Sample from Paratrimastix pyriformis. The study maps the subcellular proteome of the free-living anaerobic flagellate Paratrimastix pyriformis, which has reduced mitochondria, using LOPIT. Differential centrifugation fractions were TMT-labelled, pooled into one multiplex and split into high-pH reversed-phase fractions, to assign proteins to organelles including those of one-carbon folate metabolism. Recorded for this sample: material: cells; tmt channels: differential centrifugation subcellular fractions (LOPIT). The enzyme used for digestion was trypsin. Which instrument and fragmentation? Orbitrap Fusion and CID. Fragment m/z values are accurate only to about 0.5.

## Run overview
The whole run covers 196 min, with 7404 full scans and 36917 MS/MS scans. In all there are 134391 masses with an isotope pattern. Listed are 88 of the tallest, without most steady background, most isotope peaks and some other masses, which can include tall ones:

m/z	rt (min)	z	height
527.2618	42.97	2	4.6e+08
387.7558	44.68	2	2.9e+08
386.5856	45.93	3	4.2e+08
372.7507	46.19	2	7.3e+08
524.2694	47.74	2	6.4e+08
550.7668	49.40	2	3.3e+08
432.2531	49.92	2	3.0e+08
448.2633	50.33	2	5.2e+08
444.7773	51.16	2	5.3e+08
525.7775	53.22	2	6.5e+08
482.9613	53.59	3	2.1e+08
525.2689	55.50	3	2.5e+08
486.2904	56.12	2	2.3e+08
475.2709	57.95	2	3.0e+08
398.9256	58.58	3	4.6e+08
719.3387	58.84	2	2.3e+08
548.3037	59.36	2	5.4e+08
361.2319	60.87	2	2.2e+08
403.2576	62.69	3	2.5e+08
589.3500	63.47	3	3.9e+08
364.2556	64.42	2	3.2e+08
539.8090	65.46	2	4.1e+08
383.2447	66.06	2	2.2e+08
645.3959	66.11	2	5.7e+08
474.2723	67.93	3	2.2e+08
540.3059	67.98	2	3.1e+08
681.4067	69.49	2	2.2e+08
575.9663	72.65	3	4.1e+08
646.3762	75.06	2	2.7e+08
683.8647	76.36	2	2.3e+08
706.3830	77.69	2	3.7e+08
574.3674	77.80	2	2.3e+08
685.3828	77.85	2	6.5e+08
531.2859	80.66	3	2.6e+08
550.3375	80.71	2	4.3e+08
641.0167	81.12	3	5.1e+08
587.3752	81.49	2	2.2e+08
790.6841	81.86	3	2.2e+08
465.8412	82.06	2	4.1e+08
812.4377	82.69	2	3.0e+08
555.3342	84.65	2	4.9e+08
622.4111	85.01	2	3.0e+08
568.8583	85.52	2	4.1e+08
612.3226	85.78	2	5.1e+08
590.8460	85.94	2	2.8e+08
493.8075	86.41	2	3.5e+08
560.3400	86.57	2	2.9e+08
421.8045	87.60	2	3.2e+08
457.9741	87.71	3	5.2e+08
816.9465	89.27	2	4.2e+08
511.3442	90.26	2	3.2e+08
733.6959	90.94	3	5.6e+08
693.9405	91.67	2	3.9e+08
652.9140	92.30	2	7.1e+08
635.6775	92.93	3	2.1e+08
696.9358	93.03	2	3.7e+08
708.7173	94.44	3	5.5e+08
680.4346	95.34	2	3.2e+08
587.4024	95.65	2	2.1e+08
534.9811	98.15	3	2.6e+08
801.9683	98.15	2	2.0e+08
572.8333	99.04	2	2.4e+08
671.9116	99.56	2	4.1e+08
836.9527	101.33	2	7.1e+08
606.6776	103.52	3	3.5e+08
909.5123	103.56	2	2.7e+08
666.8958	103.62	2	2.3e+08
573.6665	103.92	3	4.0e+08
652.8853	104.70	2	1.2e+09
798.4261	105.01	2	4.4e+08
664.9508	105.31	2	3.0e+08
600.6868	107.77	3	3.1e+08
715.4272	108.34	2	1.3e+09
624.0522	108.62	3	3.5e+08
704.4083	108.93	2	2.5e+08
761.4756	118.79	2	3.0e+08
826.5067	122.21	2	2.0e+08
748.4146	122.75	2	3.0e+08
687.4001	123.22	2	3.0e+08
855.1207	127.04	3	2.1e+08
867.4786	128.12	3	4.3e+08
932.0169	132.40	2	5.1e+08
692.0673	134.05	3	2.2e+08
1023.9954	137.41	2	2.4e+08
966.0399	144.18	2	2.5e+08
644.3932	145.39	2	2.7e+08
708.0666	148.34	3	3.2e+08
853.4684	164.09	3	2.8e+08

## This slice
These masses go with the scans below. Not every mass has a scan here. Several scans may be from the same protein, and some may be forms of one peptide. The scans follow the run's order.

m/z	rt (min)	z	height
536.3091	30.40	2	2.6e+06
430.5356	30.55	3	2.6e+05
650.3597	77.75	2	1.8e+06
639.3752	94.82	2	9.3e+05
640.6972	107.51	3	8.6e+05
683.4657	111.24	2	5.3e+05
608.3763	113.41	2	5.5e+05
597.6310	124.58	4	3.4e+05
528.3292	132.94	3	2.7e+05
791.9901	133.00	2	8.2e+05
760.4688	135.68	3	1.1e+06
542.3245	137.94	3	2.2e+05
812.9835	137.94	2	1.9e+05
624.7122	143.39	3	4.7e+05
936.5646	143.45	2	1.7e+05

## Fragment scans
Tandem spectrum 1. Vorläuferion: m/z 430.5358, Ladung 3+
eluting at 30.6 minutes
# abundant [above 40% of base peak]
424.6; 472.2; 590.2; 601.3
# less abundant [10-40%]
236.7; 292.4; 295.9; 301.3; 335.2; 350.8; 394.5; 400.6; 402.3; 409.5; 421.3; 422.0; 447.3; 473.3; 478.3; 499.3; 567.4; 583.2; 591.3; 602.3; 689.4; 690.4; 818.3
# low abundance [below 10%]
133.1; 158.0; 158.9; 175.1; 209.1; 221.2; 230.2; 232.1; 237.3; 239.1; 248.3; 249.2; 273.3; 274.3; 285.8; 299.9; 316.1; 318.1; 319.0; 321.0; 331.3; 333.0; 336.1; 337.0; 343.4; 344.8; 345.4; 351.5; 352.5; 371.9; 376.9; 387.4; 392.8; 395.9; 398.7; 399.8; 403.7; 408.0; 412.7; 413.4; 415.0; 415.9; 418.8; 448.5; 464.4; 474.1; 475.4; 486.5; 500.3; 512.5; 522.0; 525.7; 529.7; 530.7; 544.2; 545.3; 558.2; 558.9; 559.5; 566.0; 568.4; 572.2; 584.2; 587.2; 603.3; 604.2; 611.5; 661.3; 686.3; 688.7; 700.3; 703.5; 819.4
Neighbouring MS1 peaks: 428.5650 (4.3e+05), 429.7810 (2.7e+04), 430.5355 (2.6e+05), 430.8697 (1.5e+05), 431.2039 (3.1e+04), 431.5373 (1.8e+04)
Best hit: [+229.1629]-AEC[+57.0215]VEHC[+57.0215]R (0.99)
Source protein: Myotubularin-related protein 2 (PAPYR_3456, A0ABQ8UMM0)
Peak identities: y1 (175.1), y3²⁺ (236.7), a1 (273.3), y4²⁺ or b1 (301.3), y2 (335.2), y5²⁺ (350.8), a2 (402.3), precursor-H2O³⁺ (424.6), y3 (472.2), y3 isotope (473.3), b6²⁺ (478.3), b3 (590.2), b3 isotope (591.3), y4 (601.3), y4 isotope (602.3), b4 (689.4), b4 isotope (690.4), y5 (700.3), b5 (818.3), b5 isotope (819.4)

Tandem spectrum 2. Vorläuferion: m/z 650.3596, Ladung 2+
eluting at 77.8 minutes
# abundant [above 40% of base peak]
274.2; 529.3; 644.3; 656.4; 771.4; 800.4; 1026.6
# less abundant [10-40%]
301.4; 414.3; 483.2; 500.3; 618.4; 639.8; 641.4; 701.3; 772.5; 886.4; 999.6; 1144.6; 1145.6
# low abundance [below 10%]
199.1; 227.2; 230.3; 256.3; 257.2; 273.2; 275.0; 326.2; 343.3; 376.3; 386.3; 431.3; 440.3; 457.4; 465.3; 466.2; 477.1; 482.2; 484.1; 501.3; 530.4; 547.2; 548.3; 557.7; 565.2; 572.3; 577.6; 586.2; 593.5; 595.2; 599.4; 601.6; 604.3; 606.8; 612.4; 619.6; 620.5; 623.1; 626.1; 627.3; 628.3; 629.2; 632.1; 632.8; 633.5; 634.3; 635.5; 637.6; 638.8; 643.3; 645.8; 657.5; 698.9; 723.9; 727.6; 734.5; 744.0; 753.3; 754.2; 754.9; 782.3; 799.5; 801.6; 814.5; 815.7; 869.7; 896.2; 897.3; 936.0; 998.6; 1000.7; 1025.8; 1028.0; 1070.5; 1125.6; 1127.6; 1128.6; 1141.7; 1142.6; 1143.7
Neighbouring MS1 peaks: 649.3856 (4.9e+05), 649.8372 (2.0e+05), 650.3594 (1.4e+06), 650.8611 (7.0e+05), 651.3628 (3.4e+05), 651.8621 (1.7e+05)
Best hit: [+229.1629]-AIDDGVPEVR (0.99)
Source protein: Myotubularin-related protein 2 (PAPYR_3456, A0ABQ8UMM0)
Peak identities: y2-NH3 (257.2), a1 (273.2), y2 (274.2), b1 (301.4), b2 (414.3), y4-NH3 (483.2), y4-NH3 isotope (484.1), y4 (500.3), b3 (529.3), b3 isotope (530.4), y5 (599.4), precursor-H2O²⁺ (641.4), b4 (644.3), y6 (656.4), y6 isotope (657.5), b5 (701.3), y7 (771.4), y7 isotope (772.5), b6 (800.4), b6 isotope (801.6), y8 (886.4), b7 (897.3), y9 (999.6), y9 isotope (1000.7), b8 (1026.6), b9 (1125.6)

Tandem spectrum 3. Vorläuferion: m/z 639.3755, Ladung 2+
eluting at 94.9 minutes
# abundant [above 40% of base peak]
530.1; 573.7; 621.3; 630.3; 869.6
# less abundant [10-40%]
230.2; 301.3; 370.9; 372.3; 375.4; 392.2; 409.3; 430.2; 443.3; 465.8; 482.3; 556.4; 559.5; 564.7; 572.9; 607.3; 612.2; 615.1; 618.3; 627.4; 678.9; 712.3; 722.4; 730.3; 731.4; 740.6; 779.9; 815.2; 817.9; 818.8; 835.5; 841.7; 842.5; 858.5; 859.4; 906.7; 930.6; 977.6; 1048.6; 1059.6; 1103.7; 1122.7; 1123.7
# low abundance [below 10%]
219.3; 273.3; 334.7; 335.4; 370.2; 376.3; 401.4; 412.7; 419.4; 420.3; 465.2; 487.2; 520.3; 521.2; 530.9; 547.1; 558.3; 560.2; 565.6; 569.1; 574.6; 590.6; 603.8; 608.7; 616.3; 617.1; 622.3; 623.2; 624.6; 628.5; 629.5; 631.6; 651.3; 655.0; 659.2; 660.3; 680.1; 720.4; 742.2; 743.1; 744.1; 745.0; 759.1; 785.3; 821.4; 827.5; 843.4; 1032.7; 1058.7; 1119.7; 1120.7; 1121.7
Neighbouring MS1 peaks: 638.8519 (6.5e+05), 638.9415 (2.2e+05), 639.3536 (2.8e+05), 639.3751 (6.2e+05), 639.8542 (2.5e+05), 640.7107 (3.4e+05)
Best hit: [+229.1629]-AAALALEYAR (0.99)
Source protein: Myotubularin-related protein 2 (PAPYR_3456, A0ABQ8UMM0)
Peak identities: a1 (273.3), b1 (301.3), b2 (372.3), y3-NH3 (392.2), y3 (409.3), b3 (443.3), y4-H2O (520.3), b4 (556.4), b5 (627.4), b5 isotope (628.5), precursor-H2O²⁺ (630.3), y5 (651.3), y6 (722.4), b6 (740.6), y7 (835.5), b7 (869.6), y8 (906.7), y9 (977.6), b8 (1032.7), b9 (1103.7)

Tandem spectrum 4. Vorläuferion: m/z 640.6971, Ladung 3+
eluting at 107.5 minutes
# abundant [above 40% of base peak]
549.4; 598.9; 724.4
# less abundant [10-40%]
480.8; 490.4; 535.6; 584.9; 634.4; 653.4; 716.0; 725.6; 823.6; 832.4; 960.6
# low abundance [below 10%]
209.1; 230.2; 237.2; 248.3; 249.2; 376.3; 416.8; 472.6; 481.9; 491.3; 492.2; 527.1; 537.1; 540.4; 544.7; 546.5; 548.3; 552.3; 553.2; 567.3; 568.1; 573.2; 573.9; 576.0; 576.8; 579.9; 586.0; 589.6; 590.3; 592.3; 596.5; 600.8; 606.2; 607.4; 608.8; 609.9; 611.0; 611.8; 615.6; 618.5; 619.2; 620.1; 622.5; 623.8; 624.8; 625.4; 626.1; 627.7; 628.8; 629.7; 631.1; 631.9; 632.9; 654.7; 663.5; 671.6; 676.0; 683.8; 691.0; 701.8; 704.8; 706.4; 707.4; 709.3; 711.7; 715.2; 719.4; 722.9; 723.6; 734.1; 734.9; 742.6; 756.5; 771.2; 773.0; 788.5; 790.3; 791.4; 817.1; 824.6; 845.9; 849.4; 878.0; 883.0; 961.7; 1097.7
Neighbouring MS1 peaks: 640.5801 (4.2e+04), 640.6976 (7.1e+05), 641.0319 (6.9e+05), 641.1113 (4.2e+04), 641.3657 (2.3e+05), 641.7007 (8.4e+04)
Best hit: [+229.1629]-DFNLLQHVAYNK[+229.1629] (0.99)
Source protein: Myotubularin-related protein 2 (PAPYR_3456, A0ABQ8UMM0)
Peak identities: y1 (376.3), y6²⁺ or b6²⁺ (480.8), y2 (490.4), y2 isotope (491.3), y7²⁺ (544.7), b7²⁺ (549.4), b8²⁺ (598.9), b3 (606.2), b3 isotope (607.4), b9²⁺ (634.4), y3 (653.4), b10²⁺ (716.0), b4 (719.4), y4 (724.4), y4 isotope (725.6), b11²⁺ (773.0), y5 (823.6), y5 isotope (824.6), b5 (832.4), y6 or b6 (960.6), b7 (1097.7)

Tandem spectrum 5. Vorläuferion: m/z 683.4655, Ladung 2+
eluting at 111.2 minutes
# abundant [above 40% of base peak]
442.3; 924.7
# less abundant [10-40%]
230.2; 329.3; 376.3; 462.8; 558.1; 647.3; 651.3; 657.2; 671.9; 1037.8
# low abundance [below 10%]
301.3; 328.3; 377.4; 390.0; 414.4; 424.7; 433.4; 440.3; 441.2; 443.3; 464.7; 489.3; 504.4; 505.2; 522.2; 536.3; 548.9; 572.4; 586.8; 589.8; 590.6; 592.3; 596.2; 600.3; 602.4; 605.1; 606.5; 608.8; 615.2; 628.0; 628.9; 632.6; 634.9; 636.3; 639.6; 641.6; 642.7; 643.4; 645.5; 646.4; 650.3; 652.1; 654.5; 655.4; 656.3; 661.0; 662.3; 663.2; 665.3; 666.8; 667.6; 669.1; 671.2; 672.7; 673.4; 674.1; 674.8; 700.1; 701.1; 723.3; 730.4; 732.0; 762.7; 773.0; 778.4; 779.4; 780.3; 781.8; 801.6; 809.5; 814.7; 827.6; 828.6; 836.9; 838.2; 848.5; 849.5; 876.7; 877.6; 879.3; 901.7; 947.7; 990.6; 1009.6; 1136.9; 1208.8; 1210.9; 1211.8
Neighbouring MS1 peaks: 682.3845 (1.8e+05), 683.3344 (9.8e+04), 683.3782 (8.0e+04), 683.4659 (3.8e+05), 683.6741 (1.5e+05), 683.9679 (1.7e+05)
Best hit: [+229.1629]-VIPPGAILK[+229.1629] (0.98)
Source protein: Myotubularin-related protein 2 (PAPYR_3456, A0ABQ8UMM0)
Peak identities: a1 (301.3), b1 (329.3), y1 (376.3), y1 isotope (377.4), a2 or y6²⁺ (414.4), b2 (442.3), b2 isotope (443.3), y7²⁺ (462.8), y2 (489.3), y3 (602.4), y4 (673.4), y5 (730.4), y6 (827.6), y6 isotope (828.6), b7 (877.6), y7 (924.7), b8 (990.6), y8 (1037.8)

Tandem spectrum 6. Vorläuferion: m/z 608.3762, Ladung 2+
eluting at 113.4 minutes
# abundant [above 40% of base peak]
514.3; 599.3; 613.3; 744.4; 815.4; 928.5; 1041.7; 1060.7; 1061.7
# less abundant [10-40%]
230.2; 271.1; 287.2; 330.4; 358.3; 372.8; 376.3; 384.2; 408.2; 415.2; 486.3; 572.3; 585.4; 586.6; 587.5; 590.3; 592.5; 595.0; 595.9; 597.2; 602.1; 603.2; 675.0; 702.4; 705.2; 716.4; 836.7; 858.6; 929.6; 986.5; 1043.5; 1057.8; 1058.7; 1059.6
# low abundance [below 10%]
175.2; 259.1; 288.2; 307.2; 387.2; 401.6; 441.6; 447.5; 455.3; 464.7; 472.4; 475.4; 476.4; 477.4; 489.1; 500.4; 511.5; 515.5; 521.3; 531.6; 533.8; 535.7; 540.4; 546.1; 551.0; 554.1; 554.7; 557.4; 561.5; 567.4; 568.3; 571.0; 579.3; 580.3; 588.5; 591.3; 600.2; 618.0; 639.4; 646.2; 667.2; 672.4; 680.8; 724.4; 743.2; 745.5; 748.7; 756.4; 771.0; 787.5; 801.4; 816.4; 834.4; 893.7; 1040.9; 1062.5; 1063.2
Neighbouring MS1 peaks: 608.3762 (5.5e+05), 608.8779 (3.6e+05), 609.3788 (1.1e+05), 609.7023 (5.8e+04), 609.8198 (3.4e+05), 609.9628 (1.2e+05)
Best hit: [+229.1629]-GAGVVMALIR (0.99)
Source protein: Myotubularin-related protein 2 (PAPYR_3456, A0ABQ8UMM0)
Peak identities: y1 (175.2), y2-NH3 (271.1), b1 (287.2), b2 (358.3), y3-NH3 (384.2), a3 (387.2), b3 (415.2), y4-NH3 (455.3), y4 (472.4), a4 (486.3), b4 (514.3), b4 isotope (515.5), precursor-H2O²⁺ (599.3), b5 (613.3), y6 (702.4), b6 (744.4), b6 isotope (745.5), a7 (787.5), y7 (801.4), b7 (815.4), b7 isotope (816.4), y8 (858.6), b8 (928.5), y9 (929.6), b9 (1041.7)

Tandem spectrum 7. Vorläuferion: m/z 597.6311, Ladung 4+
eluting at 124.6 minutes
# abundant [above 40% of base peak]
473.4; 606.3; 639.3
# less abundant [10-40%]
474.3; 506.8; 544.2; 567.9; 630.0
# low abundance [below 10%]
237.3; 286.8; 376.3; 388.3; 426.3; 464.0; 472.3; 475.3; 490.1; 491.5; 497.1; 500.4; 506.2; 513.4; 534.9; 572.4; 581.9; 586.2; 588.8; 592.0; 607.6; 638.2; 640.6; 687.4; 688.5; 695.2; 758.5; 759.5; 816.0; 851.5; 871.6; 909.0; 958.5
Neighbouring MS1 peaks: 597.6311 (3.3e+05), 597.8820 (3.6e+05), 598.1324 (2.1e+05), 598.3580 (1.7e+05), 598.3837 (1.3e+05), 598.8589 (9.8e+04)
Best hit: [+229.1629]-K[+229.1629]VPLEHLLQLADVPK[+229.1629] (0.99)
Source protein: Myotubularin-related protein 2 (PAPYR_3456, A0ABQ8UMM0)
Peak identities: y2²⁺ (237.3), y1 (376.3), y2 (473.4), y2 isotope (474.3), b9³⁺ (506.8), b10³⁺ (544.2), b11³⁺ (567.9), y3 (572.4), b6²⁺ (581.9), b12³⁺ (606.3), b13³⁺ (639.3), y4 (687.4), y4 isotope (688.5), b8²⁺ (695.2), y5 (758.5), b13²⁺ (958.5)

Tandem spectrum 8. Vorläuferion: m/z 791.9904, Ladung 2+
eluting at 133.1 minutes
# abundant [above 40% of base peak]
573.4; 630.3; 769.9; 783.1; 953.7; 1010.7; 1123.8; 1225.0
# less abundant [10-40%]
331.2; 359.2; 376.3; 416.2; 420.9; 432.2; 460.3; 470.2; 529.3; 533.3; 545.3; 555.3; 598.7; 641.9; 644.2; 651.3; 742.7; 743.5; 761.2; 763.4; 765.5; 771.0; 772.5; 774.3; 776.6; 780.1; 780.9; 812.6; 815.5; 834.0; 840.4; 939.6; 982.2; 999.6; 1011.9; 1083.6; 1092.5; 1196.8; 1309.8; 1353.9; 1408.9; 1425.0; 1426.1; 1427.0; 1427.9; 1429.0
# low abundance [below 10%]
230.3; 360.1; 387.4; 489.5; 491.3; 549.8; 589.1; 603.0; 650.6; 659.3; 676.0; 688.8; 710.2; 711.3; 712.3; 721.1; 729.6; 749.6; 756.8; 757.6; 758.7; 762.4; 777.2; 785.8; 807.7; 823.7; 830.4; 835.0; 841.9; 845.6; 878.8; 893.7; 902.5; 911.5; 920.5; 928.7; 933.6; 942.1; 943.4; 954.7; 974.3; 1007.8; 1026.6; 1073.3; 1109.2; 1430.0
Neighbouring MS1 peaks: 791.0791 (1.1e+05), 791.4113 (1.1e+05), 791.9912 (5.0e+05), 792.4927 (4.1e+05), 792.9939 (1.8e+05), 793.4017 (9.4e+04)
Best hit: [+229.1629]-ETLGPLVSGILVR (0.99)
Source protein: Myotubularin-related protein 2 (PAPYR_3456, A0ABQ8UMM0)
Peak identities: a1 (331.2), b1 (359.2), b1 isotope (360.1), y3 (387.4), a2 (432.2), b2 (460.3), a3 (545.3), b3 (573.4), b4 (630.3), y7 (743.5), precursor-H2O²⁺ (783.1), b6 (840.4), a7 (911.5), b7 (939.6), y9 (953.7), y9 isotope (954.7), y10 (1010.7), y10 isotope (1011.9), b8 (1026.6), b9 (1083.6), y11 (1123.8), b10 (1196.8), y12 (1225.0), b11 (1309.8), b12 (1408.9)

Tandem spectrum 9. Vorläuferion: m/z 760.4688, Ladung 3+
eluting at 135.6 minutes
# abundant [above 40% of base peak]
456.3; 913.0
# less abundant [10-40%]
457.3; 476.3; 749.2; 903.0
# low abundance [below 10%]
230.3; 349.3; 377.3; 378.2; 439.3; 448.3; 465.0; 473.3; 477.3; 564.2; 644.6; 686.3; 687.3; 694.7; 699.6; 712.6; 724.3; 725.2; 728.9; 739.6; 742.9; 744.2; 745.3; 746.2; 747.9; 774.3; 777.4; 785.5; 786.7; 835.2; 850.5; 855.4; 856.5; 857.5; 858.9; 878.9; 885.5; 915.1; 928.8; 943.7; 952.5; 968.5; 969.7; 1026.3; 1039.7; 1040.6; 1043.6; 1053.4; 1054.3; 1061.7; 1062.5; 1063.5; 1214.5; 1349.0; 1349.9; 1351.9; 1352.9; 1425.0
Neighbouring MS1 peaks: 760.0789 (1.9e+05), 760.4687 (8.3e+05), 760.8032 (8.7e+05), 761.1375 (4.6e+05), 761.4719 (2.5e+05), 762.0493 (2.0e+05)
Best hit: [+229.1629]-FVPLVAPLAVDK[+229.1629]DPALR (0.99)
Source protein: Myotubularin-related protein 2 (PAPYR_3456, A0ABQ8UMM0)
Peak identities: a1 (349.3), b1 (377.3), b1 isotope (378.2), y4-NH3 (439.3), y4 (456.3), y4 isotope (457.3), y6²⁺ (465.0), b2 (476.3), b2 isotope (477.3), b4 (686.3), y11²⁺ (712.6), b5 (785.5), b5 isotope (786.7), b6 (856.5), b6 isotope (857.5), y15²⁺ (903.0), b13²⁺ (913.0), b16²⁺ (1053.4), b11 (1351.9)

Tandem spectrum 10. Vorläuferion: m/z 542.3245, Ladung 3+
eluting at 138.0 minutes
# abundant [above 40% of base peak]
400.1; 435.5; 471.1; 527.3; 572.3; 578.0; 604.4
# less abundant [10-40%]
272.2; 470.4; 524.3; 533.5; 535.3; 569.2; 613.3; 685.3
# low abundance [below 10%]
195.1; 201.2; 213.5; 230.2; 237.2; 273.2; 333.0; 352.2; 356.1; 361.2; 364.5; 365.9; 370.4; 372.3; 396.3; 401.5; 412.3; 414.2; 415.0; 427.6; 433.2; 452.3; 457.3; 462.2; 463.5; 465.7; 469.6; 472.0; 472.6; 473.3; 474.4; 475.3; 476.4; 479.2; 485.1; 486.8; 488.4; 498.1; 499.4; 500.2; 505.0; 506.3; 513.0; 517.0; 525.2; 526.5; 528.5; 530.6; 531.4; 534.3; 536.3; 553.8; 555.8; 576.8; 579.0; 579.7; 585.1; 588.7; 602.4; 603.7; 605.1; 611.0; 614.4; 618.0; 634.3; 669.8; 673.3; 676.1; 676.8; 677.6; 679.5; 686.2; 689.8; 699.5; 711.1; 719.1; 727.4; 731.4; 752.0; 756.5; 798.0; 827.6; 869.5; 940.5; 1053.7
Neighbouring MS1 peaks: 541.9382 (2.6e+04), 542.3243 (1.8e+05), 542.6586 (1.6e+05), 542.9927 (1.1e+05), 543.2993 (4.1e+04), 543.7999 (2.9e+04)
Best hit: [+229.1629]-ALAELAAAITAQPR (0.99)
Source protein: Myotubularin-related protein 2 (PAPYR_3456, A0ABQ8UMM0)
Peak identities: y2 (272.2), y3 (400.1), b7²⁺ (435.5), a3 (457.3), y4 or b8²⁺ (471.1), b9²⁺ (527.3), y5 (572.3), b10²⁺ (578.0), b11-H2O²⁺ (604.4), b11²⁺ (613.3), y6 (685.3), y6 isotope (686.2), b5 (727.4), y7 (756.5), b7 (869.5), b8 (940.5), b9 (1053.7)

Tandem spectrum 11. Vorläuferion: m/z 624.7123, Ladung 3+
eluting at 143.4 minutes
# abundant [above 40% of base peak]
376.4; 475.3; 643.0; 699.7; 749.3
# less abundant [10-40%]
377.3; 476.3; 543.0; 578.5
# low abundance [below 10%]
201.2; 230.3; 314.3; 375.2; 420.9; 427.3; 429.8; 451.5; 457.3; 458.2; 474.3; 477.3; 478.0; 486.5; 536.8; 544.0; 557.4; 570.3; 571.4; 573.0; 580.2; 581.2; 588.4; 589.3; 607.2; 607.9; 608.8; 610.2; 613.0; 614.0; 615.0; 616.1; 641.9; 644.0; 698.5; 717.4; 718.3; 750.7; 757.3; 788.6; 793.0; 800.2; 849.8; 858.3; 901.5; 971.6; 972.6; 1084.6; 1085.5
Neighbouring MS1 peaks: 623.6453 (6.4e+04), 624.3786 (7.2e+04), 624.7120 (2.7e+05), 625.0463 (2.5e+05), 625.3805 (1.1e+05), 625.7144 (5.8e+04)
Best hit: [+229.1629]-AQQAETILAELVK[+229.1629] (0.99)
Source protein: Myotubularin-related protein 2 (PAPYR_3456, A0ABQ8UMM0)
Peak identities: y1 (376.4), y1 isotope (377.3), y2-H2O (457.3), y2-H2O isotope (458.2), y2 (475.3), y2 isotope (476.3), b7²⁺ (486.5), b8²⁺ (543.0), b9²⁺ (578.5), y3 (588.4), y3 isotope (589.3), y9-H2O²⁺ (614.0), b10²⁺ (643.0), b11²⁺ (699.7), y4 (717.4), b12²⁺ (749.3), y5 (788.6), b7 (971.6), b7 isotope (972.6)

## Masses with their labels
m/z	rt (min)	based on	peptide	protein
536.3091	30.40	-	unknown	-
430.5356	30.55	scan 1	[+229.1629]-AEC[+57.0215]VEHC[+57.0215]R	Myotubularin-related protein 2 (A0ABQ8UMM0)
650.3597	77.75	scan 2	[+229.1629]-AIDDGVPEVR	Myotubularin-related protein 2 (A0ABQ8UMM0)
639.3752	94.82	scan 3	[+229.1629]-AAALALEYAR	Myotubularin-related protein 2 (A0ABQ8UMM0)
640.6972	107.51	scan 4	[+229.1629]-DFNLLQHVAYNK[+229.1629]	Myotubularin-related protein 2 (A0ABQ8UMM0)
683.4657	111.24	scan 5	[+229.1629]-VIPPGAILK[+229.1629]	Myotubularin-related protein 2 (A0ABQ8UMM0)
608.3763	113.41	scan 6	[+229.1629]-GAGVVMALIR	Myotubularin-related protein 2 (A0ABQ8UMM0)
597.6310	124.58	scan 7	[+229.1629]-K[+229.1629]VPLEHLLQLADVPK[+229.1629]	Myotubularin-related protein 2 (A0ABQ8UMM0)
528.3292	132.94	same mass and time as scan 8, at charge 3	[+229.1629]-ETLGPLVSGILVR	Myotubularin-related protein 2 (A0ABQ8UMM0)
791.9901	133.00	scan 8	[+229.1629]-ETLGPLVSGILVR	Myotubularin-related protein 2 (A0ABQ8UMM0)
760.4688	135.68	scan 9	[+229.1629]-FVPLVAPLAVDK[+229.1629]DPALR	Myotubularin-related protein 2 (A0ABQ8UMM0)
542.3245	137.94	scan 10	[+229.1629]-ALAELAAAITAQPR	Myotubularin-related protein 2 (A0ABQ8UMM0)
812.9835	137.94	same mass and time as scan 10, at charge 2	[+229.1629]-ALAELAAAITAQPR	Myotubularin-related protein 2 (A0ABQ8UMM0)
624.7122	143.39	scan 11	[+229.1629]-AQQAETILAELVK[+229.1629]	Myotubularin-related protein 2 (A0ABQ8UMM0)
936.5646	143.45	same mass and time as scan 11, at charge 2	[+229.1629]-AQQAETILAELVK[+229.1629]	Myotubularin-related protein 2 (A0ABQ8UMM0)

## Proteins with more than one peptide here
- Scans 1, 2, 3, 4, 5, 6, 7, 8, 9, 10 and 11: 11 peptides of Myotubularin-related protein 2 (PAPYR_3456, A0ABQ8UMM0). These scans cover residues 1117-1139, 1167-1175, 1194-1203, 1316-1330, 1454-1476, 2406-2413, 2442-2455, 2615-2631 and 3262-3273 of its 3342 residues.